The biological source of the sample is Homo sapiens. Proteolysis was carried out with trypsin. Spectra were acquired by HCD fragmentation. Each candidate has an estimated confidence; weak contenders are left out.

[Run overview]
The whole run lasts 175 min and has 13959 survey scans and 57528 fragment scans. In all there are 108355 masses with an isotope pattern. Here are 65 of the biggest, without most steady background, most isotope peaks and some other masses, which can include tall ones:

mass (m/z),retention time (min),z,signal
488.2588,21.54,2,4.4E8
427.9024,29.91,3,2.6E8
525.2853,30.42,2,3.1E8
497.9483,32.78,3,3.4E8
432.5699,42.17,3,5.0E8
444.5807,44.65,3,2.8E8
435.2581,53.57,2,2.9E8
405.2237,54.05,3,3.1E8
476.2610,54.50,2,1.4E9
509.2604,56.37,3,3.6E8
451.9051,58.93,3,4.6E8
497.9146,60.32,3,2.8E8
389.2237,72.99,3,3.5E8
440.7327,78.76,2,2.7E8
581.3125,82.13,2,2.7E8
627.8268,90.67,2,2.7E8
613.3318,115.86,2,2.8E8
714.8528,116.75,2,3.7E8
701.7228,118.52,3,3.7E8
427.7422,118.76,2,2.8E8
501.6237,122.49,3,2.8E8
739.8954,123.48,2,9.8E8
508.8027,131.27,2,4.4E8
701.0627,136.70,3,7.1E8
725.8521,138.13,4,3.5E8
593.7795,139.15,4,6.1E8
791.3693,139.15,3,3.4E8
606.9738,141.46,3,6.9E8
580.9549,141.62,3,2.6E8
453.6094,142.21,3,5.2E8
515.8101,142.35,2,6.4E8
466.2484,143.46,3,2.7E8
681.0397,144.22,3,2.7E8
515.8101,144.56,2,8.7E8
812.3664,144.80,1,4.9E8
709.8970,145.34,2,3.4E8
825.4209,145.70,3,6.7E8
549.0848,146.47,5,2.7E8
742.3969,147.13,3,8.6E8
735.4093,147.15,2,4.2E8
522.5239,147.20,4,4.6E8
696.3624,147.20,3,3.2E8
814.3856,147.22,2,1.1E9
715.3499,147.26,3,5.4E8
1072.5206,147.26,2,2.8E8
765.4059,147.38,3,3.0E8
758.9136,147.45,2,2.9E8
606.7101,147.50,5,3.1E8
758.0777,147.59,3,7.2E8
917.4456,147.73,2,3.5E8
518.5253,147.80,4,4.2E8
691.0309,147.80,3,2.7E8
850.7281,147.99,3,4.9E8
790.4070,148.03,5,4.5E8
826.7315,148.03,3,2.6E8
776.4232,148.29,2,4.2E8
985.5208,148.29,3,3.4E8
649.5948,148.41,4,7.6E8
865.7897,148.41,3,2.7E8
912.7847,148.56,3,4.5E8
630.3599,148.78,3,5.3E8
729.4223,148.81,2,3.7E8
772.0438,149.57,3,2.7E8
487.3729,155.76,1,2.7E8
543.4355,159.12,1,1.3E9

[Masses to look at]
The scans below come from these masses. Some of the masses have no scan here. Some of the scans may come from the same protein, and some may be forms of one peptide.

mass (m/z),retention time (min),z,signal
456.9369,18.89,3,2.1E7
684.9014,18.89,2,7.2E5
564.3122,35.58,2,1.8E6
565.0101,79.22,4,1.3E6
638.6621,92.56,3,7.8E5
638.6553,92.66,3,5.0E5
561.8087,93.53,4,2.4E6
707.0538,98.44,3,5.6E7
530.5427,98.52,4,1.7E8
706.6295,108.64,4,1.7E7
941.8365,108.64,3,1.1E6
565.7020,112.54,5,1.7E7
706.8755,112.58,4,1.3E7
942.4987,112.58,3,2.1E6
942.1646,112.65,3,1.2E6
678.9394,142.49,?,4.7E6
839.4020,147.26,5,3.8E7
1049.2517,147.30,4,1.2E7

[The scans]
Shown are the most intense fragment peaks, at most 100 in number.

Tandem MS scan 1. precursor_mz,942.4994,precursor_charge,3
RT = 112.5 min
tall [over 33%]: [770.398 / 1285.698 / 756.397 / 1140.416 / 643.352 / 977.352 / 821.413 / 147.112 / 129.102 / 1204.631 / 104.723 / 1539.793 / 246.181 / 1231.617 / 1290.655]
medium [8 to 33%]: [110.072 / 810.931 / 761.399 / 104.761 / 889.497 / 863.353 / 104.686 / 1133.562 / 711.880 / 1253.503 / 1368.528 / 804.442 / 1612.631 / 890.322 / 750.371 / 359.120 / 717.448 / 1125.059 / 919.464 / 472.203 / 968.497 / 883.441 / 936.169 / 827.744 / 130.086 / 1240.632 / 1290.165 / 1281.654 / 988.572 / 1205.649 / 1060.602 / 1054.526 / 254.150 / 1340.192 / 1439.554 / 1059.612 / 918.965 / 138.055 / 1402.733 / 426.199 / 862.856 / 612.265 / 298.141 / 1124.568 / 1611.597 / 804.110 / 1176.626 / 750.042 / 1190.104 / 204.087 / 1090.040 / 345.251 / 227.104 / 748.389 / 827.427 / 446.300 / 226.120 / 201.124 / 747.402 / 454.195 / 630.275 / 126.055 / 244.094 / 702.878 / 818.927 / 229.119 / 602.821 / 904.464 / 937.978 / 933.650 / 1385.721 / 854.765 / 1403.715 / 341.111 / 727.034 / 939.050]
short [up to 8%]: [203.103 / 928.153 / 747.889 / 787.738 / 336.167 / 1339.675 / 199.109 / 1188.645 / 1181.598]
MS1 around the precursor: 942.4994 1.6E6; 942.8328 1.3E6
Interpretation: IGQ(deam)DYKGRVSVPTHPEAVGDASLTVVK picked at isotope +1 (strong, 90%)
Fragment ions:
110.072: imm. H
129.102: y1-H2O
130.086: y1-NH3
147.112: y1
199.109: PT internal
201.124: SL internal
227.104: PE internal
244.094: GDA internal
246.181: y2
298.141: PEA internal
336.167: PTH internal
345.251: y3
446.300: y4
602.821: b11^2
643.352: y13^2
702.878: y14-H2O^2
711.880: y14^2
717.448: y7
761.399: b14-H2O^2
770.398: b14^2
810.931: y16^2
818.927: b15^2
883.441: b16^2
889.497: y9
918.965: b17^2
919.464: b8
936.169: parent-H2O^3
968.497: b18^2
988.572: y10
1054.526: b20^2
1059.612: y11
1090.040: b21^2
1125.059: b22-NH3^2
1133.562: b22^2
1181.598: b23-NH3^2
1188.645: y12
1190.104: b23^2
1204.631: b11
1205.649: y23^2
1231.617: b24-H2O^2
1240.632: b24^2
1281.654: b25-NH3^2
1285.698: y13
1290.165: b25^2
1339.675: b26^2
1385.721: b13-NH3
1402.733: b13
1539.793: b14

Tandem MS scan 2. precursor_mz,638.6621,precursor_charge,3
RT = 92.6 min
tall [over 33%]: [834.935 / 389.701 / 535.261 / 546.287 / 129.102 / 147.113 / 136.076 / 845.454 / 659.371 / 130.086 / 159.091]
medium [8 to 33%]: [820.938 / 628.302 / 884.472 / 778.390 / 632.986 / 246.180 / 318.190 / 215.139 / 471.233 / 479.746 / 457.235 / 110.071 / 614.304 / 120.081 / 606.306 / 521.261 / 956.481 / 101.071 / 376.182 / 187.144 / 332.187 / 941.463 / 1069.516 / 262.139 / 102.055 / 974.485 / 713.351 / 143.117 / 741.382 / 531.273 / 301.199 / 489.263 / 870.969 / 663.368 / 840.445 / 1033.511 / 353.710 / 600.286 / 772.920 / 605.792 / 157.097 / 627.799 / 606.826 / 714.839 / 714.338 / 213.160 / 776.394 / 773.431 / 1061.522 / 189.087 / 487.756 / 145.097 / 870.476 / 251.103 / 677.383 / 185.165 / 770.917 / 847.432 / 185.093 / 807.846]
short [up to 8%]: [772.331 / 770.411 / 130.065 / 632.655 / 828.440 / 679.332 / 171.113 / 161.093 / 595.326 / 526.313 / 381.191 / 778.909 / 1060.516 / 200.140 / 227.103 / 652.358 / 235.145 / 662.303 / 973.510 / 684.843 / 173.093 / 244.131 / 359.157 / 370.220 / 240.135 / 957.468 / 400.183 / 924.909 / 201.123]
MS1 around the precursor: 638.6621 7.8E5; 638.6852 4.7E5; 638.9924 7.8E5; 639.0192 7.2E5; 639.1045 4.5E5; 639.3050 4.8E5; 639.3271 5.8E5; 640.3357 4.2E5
Interpretation: VNRVGHDYQWIGLNDK (strong, 90%)
Fragment ions:
101.071: imm. Q
110.071: imm. H
129.102: y1-H2O
130.086: y1-NH3
136.076: imm. Y
143.117: IG-CO internal
147.113: y1
157.097: VG internal
159.091: imm. W
171.113: IG internal
235.145: b4^2
244.131: y2-H2O
262.139: y2
332.187: b6^2
359.157: y3-NH3
370.220: b3
376.182: y3
381.191: b7-NH3^2
389.701: b7^2
400.183: GLND internal
471.233: b8^2
489.263: y4
526.313: b5
535.261: b9^2
546.287: y5
628.302: b10^2
632.655: parent-H2O^3
632.986: parent-NH3^3
659.371: y6
663.368: b6
684.843: b11^2
713.351: b12^2
714.338: y12-H2O^2
714.839: y12-H2O^2 iso1
778.390: b7
845.454: y7
941.463: b8
956.481: y8-NH3
973.510: y8
1069.516: b9

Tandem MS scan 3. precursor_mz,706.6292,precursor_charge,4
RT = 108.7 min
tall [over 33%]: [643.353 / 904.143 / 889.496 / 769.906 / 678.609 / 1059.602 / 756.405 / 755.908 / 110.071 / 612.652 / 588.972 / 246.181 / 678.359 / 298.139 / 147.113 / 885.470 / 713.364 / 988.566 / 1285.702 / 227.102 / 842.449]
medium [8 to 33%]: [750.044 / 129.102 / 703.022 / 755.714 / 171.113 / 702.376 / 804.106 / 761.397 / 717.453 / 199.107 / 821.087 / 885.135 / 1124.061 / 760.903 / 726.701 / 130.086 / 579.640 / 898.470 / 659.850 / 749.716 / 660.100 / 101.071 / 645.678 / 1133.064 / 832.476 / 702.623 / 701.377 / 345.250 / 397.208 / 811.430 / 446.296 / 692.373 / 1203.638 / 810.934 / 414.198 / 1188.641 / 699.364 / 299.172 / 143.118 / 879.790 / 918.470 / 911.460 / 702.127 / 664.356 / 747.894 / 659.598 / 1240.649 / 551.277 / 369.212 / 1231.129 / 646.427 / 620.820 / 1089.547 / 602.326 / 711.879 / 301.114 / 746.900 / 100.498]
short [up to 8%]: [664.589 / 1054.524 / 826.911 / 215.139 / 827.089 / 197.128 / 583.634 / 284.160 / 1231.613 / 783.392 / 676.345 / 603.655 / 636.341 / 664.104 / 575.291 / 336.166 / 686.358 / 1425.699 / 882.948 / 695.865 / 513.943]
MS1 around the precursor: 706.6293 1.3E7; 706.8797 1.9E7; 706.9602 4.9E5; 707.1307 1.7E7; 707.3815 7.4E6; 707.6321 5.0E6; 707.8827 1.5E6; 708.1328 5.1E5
Interpretation: IGQDYKGRVSVPTHPEAVGDASLTVVK (very strong, 99%)
Fragment ions:
101.071: imm. Q
110.071: imm. H
129.102: y1-H2O
130.086: y1-NH3
143.118: a2
147.113: y1
171.113: b2
197.128: VP internal
199.107: PT internal
215.139: y4-NH3^2
227.102: PE internal
246.181: y2
284.160: SVP internal
298.139: PEA internal
299.172: b3
301.114: GQD internal
336.166: PTH internal
345.250: y3
397.208: PEAV internal
414.198: b4
446.296: y4
588.972: b16^3
602.326: b11^2
612.652: b17^3
643.353: y13^2
645.678: b18^3
664.104: y25^4
664.356: y25^4 iso1
678.359: y26^4
678.609: y26^4 iso1
692.373: b13-H2O^2
701.377: b13^2
702.127: parent-H2O^4
702.376: parent-NH3^4
702.623: parent-NH3^4 iso1
703.022: b20^3
711.879: y14^2
717.453: y7
726.701: b21^3
755.714: b22^3
760.903: b14-H2O^2
761.397: b14-NH3^2
769.906: b14^2
804.106: y23^3
810.934: y16^2
811.430: y16^2 iso1
827.089: b24^3
832.476: y8
842.449: y24^3
882.948: b16^2
885.135: y25^3
885.470: y25^3 iso1
889.496: y9
904.143: y26^3
918.470: b8
988.566: y10
1059.602: y11
1089.547: b21^2
1124.061: b22-H2O^2
1133.064: b22^2
1188.641: y12
1203.638: b11
1231.129: b24-H2O^2
1231.613: b24-NH3^2
1285.702: y13

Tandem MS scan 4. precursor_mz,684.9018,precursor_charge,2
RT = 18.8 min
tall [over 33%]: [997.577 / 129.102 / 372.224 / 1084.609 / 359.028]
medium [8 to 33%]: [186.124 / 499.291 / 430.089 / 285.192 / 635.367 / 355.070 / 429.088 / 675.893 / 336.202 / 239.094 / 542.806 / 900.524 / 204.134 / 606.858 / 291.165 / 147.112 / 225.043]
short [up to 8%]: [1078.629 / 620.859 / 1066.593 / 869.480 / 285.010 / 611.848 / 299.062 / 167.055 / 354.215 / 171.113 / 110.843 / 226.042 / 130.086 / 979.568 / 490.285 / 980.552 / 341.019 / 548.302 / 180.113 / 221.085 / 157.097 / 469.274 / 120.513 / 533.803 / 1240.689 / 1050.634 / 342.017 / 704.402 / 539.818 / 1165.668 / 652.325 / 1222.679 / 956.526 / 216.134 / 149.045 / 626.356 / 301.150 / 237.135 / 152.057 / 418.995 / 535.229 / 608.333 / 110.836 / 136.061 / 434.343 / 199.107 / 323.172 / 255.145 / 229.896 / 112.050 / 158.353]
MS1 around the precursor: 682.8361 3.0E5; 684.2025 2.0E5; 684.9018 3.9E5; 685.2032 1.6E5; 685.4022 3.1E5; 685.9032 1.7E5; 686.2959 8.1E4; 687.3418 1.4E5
Interpretation: VGKSPPVRGSLSGK (very strong, 99%)
Fragment ions:
129.102: a2
130.086: y1-NH3
147.112: y1
157.097: b2
186.124: y2-H2O
204.134: y2
216.134: KS internal
285.192: b3
291.165: y3
354.215: b4-H2O
372.224: b4
469.274: b5
490.285: y10-H2O^2
499.291: y10^2
533.803: y11-H2O^2
539.818: b11^2
542.806: y11^2
548.302: y6
606.858: y12^2
611.848: b13^2
626.356: y13-H2O^2
635.367: y13^2
675.893: parent-H2O^2
704.402: y7
900.524: y9
979.568: y10-H2O
980.552: y10-NH3
997.577: y10
1050.634: a11
1066.593: y11-H2O
1078.629: b11
1084.609: y11
1165.668: b12
1222.679: b13

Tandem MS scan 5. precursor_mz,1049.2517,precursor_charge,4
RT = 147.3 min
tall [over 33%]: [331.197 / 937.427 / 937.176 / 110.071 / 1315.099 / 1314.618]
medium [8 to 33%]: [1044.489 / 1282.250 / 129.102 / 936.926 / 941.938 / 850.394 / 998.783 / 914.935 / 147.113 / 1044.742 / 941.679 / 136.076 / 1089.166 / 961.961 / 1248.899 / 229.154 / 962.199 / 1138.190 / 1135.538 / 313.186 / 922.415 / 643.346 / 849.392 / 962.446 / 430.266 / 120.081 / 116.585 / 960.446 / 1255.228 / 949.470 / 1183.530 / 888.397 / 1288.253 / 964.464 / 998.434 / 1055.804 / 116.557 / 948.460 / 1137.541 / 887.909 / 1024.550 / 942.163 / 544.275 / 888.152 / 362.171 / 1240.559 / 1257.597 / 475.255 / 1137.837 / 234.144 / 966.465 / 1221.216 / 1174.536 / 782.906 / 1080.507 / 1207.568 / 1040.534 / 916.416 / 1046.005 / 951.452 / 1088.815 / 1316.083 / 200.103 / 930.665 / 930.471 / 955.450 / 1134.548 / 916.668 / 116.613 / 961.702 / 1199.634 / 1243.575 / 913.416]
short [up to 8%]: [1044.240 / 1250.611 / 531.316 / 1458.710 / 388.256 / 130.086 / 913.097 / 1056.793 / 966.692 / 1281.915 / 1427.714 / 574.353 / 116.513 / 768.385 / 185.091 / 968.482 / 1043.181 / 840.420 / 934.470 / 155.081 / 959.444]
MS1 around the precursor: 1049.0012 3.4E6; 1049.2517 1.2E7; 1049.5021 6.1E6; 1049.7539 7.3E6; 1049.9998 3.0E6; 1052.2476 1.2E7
Interpretation: AGVRTYGFRSPQETYDVYC(cam)YVDHLDGDVFHLTVPSK picked at isotope +2 (strong, 90%)
Fragment ions:
110.071: imm. H
120.081: imm. F
129.102: y1-H2O
130.086: y1-NH3
136.076: imm. Y
147.113: y1
234.144: y2
313.186: y3-H2O
331.197: y3
362.171: DVF internal
430.266: y4
531.316: y5
782.906: y14^2
840.420: y15^2
914.935: b16^2
922.415: b23^3
955.450: b17-H2O^2
964.464: b17^2
1044.240: parent-H2O^4
1044.489: parent-NH3^4
1044.742: parent-NH3^4 iso1
1046.005: b18^2
1055.804: b27^3
1088.815: b28^3
1137.837: b29^3
1183.530: b30^3
1199.634: y11
1221.216: b31^3

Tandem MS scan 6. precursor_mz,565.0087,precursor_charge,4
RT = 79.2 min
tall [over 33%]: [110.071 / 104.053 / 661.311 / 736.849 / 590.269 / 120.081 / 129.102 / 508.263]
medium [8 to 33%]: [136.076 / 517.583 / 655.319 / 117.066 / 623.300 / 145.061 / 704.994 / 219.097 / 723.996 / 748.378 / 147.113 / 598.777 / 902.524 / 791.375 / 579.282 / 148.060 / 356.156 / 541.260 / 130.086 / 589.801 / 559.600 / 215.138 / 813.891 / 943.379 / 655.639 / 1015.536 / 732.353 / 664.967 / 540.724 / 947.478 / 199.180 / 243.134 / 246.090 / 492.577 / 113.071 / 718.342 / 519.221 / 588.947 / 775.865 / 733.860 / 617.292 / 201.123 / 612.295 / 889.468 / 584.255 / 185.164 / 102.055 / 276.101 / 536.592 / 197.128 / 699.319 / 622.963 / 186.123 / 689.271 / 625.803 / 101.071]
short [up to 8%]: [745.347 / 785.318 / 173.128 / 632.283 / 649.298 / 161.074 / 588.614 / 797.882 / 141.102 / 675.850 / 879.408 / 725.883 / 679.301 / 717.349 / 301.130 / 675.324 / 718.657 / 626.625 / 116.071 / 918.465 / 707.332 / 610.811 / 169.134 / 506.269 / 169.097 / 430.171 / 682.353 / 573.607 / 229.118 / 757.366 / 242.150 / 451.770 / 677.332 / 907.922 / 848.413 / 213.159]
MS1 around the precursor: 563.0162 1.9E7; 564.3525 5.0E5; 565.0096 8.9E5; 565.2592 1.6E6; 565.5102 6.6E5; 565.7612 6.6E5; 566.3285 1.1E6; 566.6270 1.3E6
Interpretation: SGMNVARLNFSHGTHEYHAE (very strong, 99%)
Fragment ions:
102.055: imm. E
104.053: imm. M
110.071: imm. H
117.066: a2
120.081: imm. F
136.076: imm. Y
145.061: b2
148.060: y1
219.097: y2
246.090: MN internal
276.101: b3
301.130: YH internal
356.156: y3
430.171: HEY internal
519.221: y4
540.724: y9^2
590.269: y15^3
623.300: y16^3
649.298: b12-NH3^2
661.311: y17^3
677.332: b13-H2O^2
699.319: b7-NH3
704.994: y18^3
723.996: y19^3
736.849: b14^2
785.318: y6
943.379: y8

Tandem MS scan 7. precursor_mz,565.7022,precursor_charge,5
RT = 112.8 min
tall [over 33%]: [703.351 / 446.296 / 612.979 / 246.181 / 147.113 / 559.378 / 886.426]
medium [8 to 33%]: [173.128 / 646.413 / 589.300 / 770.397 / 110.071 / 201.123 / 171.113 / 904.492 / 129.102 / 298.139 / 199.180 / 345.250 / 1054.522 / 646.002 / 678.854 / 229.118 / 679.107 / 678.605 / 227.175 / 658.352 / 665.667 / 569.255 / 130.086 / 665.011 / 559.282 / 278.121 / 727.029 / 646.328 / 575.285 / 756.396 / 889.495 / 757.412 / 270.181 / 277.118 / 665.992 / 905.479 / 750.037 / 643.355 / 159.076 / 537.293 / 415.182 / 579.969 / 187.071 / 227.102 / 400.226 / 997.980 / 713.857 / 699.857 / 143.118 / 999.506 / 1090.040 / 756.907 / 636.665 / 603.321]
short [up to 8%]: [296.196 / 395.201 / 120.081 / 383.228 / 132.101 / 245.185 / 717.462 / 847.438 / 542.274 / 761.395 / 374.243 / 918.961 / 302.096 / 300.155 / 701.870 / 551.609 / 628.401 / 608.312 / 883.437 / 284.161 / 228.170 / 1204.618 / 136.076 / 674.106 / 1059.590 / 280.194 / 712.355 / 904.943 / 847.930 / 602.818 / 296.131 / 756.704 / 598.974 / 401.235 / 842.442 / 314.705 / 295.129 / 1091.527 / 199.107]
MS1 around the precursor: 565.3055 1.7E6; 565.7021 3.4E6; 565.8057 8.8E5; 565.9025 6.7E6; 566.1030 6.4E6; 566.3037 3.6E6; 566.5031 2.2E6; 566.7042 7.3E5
Against scan 3, the neutral mass is about 0.99 Da heavier. Shared peaks include scan 3's b2, y1, y2, y3, y4, y9, y13^2 and y24^3. Moved by the same mass, divided by the ion's charge: that scan's b3 to 300.155, b4 to 415.182, b11 to 1204.618, b11^2 to 602.818, b13^2 to 701.870.
Interpretation: IGQ(deam)DYKGRVSVPTHPEAVGDASLTVVK (very strong, 98%)
Fragment ions:
110.071: imm. H
129.102: y1-H2O
130.086: y1-NH3
136.076: imm. Y
143.118: a2
147.113: y1
159.076: AS internal
171.113: b2
173.128: y3^2
187.071: GQ(deam) internal
199.107: PT internal
201.123: SL internal
227.102: PE internal
228.170: y2-H2O
246.181: y2
280.194: y5^2
284.161: SVP internal
298.139: PEA internal
300.155: b3
302.096: GQ(deam)D internal
314.705: y6-H2O^2
345.250: y3
383.228: VSVP internal
415.182: b4
446.296: y4
559.378: y5
569.255: PEAVGD internal
589.300: b16^3
602.818: b11^2
612.979: b17^3
628.401: y6-H2O
643.355: y13^2
646.002: b18^3
646.413: y6
665.011: b19^3
701.870: b13^2
703.351: b20^3
727.029: b21^3
761.395: b14-H2O^2
770.397: b14^2
842.442: y24^3
883.437: b16^2
889.495: y9
918.961: b17^2
1054.522: b20^2
1090.040: b21^2
1204.618: b11

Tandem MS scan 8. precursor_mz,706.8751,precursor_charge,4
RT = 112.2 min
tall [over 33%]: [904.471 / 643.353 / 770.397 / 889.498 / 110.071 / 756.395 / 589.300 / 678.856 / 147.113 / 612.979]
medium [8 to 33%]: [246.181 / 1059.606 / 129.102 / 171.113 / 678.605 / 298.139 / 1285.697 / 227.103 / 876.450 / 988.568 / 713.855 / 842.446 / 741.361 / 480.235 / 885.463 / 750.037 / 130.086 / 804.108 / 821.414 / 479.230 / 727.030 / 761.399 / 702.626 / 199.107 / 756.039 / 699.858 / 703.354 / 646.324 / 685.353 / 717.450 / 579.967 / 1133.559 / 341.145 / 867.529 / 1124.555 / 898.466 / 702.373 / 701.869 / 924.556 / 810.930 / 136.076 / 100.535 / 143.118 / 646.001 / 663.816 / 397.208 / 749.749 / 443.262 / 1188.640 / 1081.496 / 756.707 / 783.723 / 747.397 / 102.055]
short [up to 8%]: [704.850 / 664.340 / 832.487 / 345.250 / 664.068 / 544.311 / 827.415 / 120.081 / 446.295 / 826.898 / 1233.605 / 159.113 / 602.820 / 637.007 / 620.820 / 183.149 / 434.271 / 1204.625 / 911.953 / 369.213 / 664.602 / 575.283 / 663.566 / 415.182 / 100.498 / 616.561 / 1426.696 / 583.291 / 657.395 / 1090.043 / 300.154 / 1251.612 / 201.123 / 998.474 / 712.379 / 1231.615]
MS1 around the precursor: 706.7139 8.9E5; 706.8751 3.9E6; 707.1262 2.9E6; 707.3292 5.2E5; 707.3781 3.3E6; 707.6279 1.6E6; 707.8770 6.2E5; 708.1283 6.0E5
Same neutral mass as scan 7, at another charge. Recurring here: that scan's b21^3, y1, y2, y3, y4, y9, y13^2 and y24^3.
Interpretation: IGQ(deam)DYKGRVSVPTHPEAVGDASLTVVK (very strong, 98%)
Fragment ions:
102.055: imm. E
110.071: imm. H
129.102: y1-H2O
130.086: y1-NH3
136.076: imm. Y
143.118: a2
147.113: y1
171.113: b2
199.107: PT internal
201.123: SL internal
227.103: PE internal
246.181: y2
298.139: PEA internal
300.154: b3
345.250: y3
397.208: PEAV internal
415.182: b4
446.295: y4
589.300: b16^3
602.820: b11^2
612.979: b17^3
643.353: y13^2
646.001: b18^3
678.605: y26^4
678.856: y26^4 iso1
701.869: b13^2
702.373: parent-H2O^4
702.626: parent-NH3^4
703.354: b20^3
717.450: y7
727.030: b21^3
749.749: y22^3
756.039: b22^3
761.399: b14-H2O^2
770.397: b14^2
804.108: y23^3
810.930: y16^2
827.415: b24^3
842.446: y24^3
885.463: y25^3
889.498: y9
904.471: y26^3
988.568: y10
1059.606: y11
1090.043: b21^2
1124.555: b22-H2O^2
1133.559: b22^2
1188.640: y12
1204.625: b11
1231.615: b24-H2O^2
1285.697: y13

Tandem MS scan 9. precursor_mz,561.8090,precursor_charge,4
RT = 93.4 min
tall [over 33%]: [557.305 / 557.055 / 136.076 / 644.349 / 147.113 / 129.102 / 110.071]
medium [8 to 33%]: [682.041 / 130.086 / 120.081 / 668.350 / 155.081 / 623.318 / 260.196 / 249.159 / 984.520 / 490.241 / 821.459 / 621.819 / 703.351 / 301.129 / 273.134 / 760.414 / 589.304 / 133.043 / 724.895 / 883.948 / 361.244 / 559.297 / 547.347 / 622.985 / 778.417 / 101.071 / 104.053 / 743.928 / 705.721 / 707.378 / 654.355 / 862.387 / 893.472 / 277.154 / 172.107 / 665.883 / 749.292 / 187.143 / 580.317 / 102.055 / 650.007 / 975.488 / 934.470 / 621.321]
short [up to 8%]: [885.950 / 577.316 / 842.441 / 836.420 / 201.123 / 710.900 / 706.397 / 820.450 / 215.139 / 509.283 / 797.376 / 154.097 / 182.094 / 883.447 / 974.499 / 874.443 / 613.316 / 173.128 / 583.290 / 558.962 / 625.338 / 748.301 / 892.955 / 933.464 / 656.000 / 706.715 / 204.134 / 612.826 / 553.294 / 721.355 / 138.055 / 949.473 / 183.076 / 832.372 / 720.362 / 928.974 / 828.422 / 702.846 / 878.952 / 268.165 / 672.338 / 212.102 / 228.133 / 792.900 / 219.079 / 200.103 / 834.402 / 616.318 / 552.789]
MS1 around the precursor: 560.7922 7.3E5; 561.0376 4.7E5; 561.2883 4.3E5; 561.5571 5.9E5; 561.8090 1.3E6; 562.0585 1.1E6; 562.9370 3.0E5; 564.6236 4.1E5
Interpretation: QALGRAC(cam)GVSRPVIAC(cam)SVTIK picked at isotope +1 (very strong, 99%)
Fragment ions:
101.071: a1
129.102: y1-H2O
130.086: y1-NH3
133.043: imm. C(cam)
147.113: y1
172.107: a2
173.128: VT-CO internal
182.094: b2-H2O
183.076: b2-NH3
187.143: TI-CO internal
200.103: b2
201.123: VT internal
215.139: TI internal
260.196: y2
361.244: y3
509.283: b5-NH3
547.347: y5
557.055: parent-H2O^4
557.305: parent-NH3^4
580.317: b6-NH3
625.338: y17^3
644.349: y18^3
665.883: y12^2
668.350: b13-NH3^2
682.041: y19^3
705.721: y20^3
706.397: y13-H2O^2
707.378: y6
724.895: b14-NH3^2
743.928: y14^2
778.417: y7
797.376: b8-NH3
883.447: b17-H2O^2
883.948: b17-NH3^2
933.464: b18-NH3^2

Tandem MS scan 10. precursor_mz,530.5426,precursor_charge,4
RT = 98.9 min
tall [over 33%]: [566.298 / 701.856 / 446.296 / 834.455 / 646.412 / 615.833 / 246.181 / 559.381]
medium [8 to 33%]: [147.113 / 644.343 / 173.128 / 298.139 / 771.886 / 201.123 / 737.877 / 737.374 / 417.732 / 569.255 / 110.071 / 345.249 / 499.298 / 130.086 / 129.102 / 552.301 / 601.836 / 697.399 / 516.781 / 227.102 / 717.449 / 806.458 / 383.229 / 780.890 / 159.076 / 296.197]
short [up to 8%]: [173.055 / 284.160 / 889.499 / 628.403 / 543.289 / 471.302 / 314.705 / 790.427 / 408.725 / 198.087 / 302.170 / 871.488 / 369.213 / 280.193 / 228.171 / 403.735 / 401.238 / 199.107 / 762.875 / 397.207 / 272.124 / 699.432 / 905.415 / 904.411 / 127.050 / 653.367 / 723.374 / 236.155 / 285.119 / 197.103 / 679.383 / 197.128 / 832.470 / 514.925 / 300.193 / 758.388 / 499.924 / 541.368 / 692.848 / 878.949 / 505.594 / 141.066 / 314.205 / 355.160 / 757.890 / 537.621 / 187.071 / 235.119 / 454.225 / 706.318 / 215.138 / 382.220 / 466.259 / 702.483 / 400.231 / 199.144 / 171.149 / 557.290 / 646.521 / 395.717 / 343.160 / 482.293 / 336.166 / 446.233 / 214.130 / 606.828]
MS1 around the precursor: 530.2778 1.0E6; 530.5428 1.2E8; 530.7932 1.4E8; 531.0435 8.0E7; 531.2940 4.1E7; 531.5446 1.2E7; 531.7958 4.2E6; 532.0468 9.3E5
Compared with scan 3, this peptide measures about 704.35 Da lighter. Recurring here: that scan's y1, y2, y3, y4, y7, y8 and y9. Shifted by that mass, divided by the ion's charge: that scan's b8 to 214.130 (b2 here), b11 to 499.298 (b5 here), b14^2 to 417.732 (b8^2 here), b21^2 to 737.374 (b15^2 here), b22^2 to 780.890 (b16^2 here).
Interpretation: GRVSVPTHPEAVGDASLTVVK (very strong, 99%)
Fragment ions:
110.071: imm. H
129.102: y1-H2O
130.086: y1-NH3
141.066: AS-H2O internal
147.113: y1
159.076: AS internal
171.149: VV-CO internal
173.055: GD internal
173.128: y3^2
187.071: DA internal
197.103: b2-NH3
197.128: VP internal
199.107: PT internal
199.144: VV internal
201.123: SL internal
214.130: b2
215.138: y4-NH3^2
227.102: PE internal
228.171: y2-H2O
235.119: HP internal
246.181: y2
272.124: VGD internal
280.193: y5^2
284.160: SVP internal
296.197: LTV-H2O internal
298.139: PEA internal
300.193: TVV internal
302.170: SLT internal
314.205: LTV internal
314.705: y6-H2O^2
336.166: PTH internal
343.160: AVGD internal
345.249: y3
382.220: b4-H2O
383.229: VSVP internal
397.207: PEAV internal
400.231: b4
401.238: SLTV internal
408.725: b8-H2O^2
417.732: b8^2
446.296: y4
466.259: b9^2
471.302: a5
499.298: b5
541.368: y5-H2O
557.290: b11-H2O^2
559.381: y5
566.298: b11^2
569.255: PEAVGD internal
606.828: b12-H2O^2
615.833: b12^2
628.403: y6-H2O
644.343: b13^2
646.412: y6
679.383: b7-H2O
692.848: b14-H2O^2
697.399: b7
699.432: y7-H2O
701.856: b14^2
717.449: y7
737.374: b15^2
737.877: b15^2 iso1
771.886: b16-H2O^2
780.890: b16^2
806.458: a8
832.470: y8
834.455: b8
871.488: y9-H2O
878.949: b18-H2O^2
889.499: y9

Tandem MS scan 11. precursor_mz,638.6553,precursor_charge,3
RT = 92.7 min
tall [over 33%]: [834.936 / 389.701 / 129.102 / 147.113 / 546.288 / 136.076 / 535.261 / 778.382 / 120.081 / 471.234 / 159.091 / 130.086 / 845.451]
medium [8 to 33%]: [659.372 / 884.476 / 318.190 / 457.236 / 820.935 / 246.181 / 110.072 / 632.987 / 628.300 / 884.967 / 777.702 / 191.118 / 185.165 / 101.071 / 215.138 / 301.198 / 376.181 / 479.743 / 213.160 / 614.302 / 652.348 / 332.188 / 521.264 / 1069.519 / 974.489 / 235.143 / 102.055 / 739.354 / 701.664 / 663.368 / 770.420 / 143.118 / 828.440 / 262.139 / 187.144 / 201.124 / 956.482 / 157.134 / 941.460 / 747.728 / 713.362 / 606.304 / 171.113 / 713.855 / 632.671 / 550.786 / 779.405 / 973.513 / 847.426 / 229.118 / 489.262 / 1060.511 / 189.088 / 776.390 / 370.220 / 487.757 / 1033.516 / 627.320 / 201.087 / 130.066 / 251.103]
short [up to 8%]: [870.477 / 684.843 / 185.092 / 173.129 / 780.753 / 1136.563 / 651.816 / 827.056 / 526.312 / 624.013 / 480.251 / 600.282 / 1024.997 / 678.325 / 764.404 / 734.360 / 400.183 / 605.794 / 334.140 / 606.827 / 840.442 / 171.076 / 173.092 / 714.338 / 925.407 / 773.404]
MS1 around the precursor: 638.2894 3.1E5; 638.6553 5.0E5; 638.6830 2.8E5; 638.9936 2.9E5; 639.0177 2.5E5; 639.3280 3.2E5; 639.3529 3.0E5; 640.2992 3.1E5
The same precursor as scan 2 and at about the same time. Shared peaks include that scan's y1, y2, y3, y4, y5, y6, y7 and y8.
Interpretation: VNRVGHDYQWIGLNDK (very strong, 99%)
Fragment ions:
101.071: imm. Q
110.072: imm. H
129.102: y1-H2O
130.086: y1-NH3
136.076: imm. Y
143.118: IG-CO internal
147.113: y1
159.091: imm. W
171.113: IG internal
262.139: y2
332.188: b6^2
370.220: b3
376.181: y3
389.701: b7^2
400.183: GLND internal
471.234: b8^2
489.262: y4
526.312: b5
535.261: b9^2
546.288: y5
628.300: b10^2
632.987: parent-NH3^3
659.372: y6
663.368: b6
684.843: b11^2
713.362: b12^2
714.338: y12-H2O^2
845.451: y7
941.460: b8
956.482: y8-NH3
973.513: y8
1069.519: b9
1136.563: y9

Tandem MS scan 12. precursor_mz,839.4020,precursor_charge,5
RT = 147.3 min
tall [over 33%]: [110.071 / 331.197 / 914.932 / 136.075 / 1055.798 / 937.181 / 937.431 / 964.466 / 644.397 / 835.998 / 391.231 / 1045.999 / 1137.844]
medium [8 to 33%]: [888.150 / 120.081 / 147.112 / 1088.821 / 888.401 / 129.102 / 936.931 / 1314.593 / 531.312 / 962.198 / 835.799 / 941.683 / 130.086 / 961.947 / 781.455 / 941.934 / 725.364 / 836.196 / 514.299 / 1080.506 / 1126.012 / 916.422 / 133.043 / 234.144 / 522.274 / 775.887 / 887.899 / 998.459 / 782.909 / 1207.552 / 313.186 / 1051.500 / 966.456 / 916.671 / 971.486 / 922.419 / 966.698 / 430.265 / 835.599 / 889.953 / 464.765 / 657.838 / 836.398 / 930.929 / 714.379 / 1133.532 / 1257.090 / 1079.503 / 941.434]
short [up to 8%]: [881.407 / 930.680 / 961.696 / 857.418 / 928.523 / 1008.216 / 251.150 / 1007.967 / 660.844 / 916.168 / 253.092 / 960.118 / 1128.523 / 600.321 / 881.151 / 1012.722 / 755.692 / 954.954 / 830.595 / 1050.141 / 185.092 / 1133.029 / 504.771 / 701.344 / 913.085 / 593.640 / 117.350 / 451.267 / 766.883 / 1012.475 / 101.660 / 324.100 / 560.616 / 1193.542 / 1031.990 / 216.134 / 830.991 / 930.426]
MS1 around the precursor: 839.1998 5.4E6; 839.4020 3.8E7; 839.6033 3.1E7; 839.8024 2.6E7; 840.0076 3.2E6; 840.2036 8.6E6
Interpretation: AGVRTYGFRSPQETYDVYC(cam)YVDHLDGDVFHLTVPSK picked at isotope +1 (very strong, 99%)
Fragment ions:
110.071: imm. H
120.081: imm. F
129.102: y1-H2O
130.086: y1-NH3
133.043: imm. C(cam)
136.075: imm. Y
147.112: y1
185.092: SP internal
216.134: y2-H2O
234.144: y2
251.150: HL internal
253.092: DH internal
313.186: y3-H2O
324.100: YC(cam) internal
331.197: y3
391.231: y7^2
430.265: y4
451.267: HLTV internal
464.765: y8^2
504.771: b9^2
514.299: y9^2
522.274: y14^3
531.312: y5
560.616: y15^3
593.640: y16^3
600.321: y11^2
644.397: y6
657.838: y12^2
660.844: b12^2
714.379: y13^2
725.364: b13^2
755.692: y19^3
766.883: b14-H2O^2
775.887: b14^2
781.455: y7
782.909: y14^2
835.599: parent-H2O^5
835.799: parent-NH3^5
835.998: parent-NH3^5 iso1
836.196: parent-NH3^5 iso2
836.398: parent-NH3^5 iso3
857.418: b15^2
881.407: y22^3
889.953: y16^2
914.932: b16^2
922.419: b23^3
928.523: y8
960.118: b24^3
964.466: b17^2
971.486: y17^2
998.459: b25^3
1045.999: b18^2
1051.500: y18^2
1055.798: b27^3
1088.821: b28^3
1126.012: b19^2
1133.029: y19^2
1133.532: y19^2 iso1
1137.844: b29^3
1207.552: b20^2
1314.593: b22^2

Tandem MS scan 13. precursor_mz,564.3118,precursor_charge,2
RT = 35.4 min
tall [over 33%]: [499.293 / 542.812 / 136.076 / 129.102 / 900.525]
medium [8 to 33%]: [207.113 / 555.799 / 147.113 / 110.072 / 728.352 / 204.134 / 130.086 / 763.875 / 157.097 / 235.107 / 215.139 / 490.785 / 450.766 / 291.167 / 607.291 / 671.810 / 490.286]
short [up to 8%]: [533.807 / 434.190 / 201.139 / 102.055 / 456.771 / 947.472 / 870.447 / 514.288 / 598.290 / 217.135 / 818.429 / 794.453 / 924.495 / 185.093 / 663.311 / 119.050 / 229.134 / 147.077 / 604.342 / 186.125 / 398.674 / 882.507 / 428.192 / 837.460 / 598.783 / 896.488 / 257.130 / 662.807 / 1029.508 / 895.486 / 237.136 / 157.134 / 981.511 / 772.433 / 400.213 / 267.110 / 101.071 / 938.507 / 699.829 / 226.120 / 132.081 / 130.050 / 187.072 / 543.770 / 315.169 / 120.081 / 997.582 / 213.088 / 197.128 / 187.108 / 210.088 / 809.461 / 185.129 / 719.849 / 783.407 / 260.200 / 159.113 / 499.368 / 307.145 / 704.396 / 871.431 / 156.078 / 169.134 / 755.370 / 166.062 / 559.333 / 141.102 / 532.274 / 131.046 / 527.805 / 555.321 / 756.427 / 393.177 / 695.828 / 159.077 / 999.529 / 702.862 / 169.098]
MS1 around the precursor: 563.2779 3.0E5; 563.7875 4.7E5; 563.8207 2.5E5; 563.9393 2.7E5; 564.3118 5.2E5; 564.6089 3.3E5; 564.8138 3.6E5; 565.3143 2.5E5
Relative to scan 4, the neutral mass is about 241.18 Da lighter. Shared peaks include scan 4's y1, y2, y3, y9, y10 and y10^2. Shifted by that mass: scan 4's b4 to 131.046 (b1 here), b11 to 837.460 (b8 here), b12 to 924.495 (b9 here), b13 to 981.511 (b10 here).
Interpretation: (carb)-SPPVRGSLSGK (strong, 90%)
Fragment ions:
129.102: y1-H2O
130.086: y1-NH3
131.046: b1
147.113: y1
186.125: y2-H2O
187.108: y2-NH3
204.134: y2
210.088: b2-H2O
237.136: y5-H2O^2
291.167: y3
450.766: y9^2
490.286: y10-H2O^2
490.785: y10-NH3^2
499.293: y10^2
555.799: parent-NH3^2
809.461: a8
837.460: b8
900.525: y9
924.495: b9
981.511: b10
997.582: y10

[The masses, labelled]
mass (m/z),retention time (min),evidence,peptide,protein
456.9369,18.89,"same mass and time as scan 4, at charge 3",VGKSPPVRGSLSGK,VCAN
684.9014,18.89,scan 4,VGKSPPVRGSLSGK,VCAN
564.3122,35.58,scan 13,(carb)-SPPVRGSLSGK,VCAN
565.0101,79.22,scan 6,SGMNVARLNFSHGTHEYHAE,PKM
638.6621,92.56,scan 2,VNRVGHDYQWIGLNDK,VCAN
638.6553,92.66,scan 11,VNRVGHDYQWIGLNDK,VCAN
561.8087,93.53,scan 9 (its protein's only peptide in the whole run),QALGRAC(cam)GVSRPVIAC(cam)SVTIK picked at isotope +1,SNU13 (rests on one peptide)
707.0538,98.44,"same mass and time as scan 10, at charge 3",GRVSVPTHPEAVGDASLTVVK,VCAN
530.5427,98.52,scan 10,GRVSVPTHPEAVGDASLTVVK,VCAN
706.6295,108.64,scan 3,IGQDYKGRVSVPTHPEAVGDASLTVVK,VCAN
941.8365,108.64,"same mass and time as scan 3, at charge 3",IGQDYKGRVSVPTHPEAVGDASLTVVK,VCAN
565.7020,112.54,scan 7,IGQ(deam)DYKGRVSVPTHPEAVGDASLTVVK,VCAN
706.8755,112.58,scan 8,IGQ(deam)DYKGRVSVPTHPEAVGDASLTVVK,VCAN
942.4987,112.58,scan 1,IGQ(deam)DYKGRVSVPTHPEAVGDASLTVVK picked at isotope +1,VCAN
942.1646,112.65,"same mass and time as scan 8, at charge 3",IGQ(deam)DYKGRVSVPTHPEAVGDASLTVVK,VCAN
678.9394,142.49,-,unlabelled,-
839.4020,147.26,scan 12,AGVRTYGFRSPQETYDVYC(cam)YVDHLDGDVFHLTVPSK picked at isotope +1,VCAN
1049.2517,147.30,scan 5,AGVRTYGFRSPQETYDVYC(cam)YVDHLDGDVFHLTVPSK picked at isotope +2,VCAN

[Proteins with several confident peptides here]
- Scans 1, 2, 3, 4, 5, 7, 8, 10, 11, 12 and 13: 6 peptides of Versican core protein (VCAN, P13611). These scans cover residues 26-39, 93-119, 225-260 and 3216-3231 of its 3396 residues.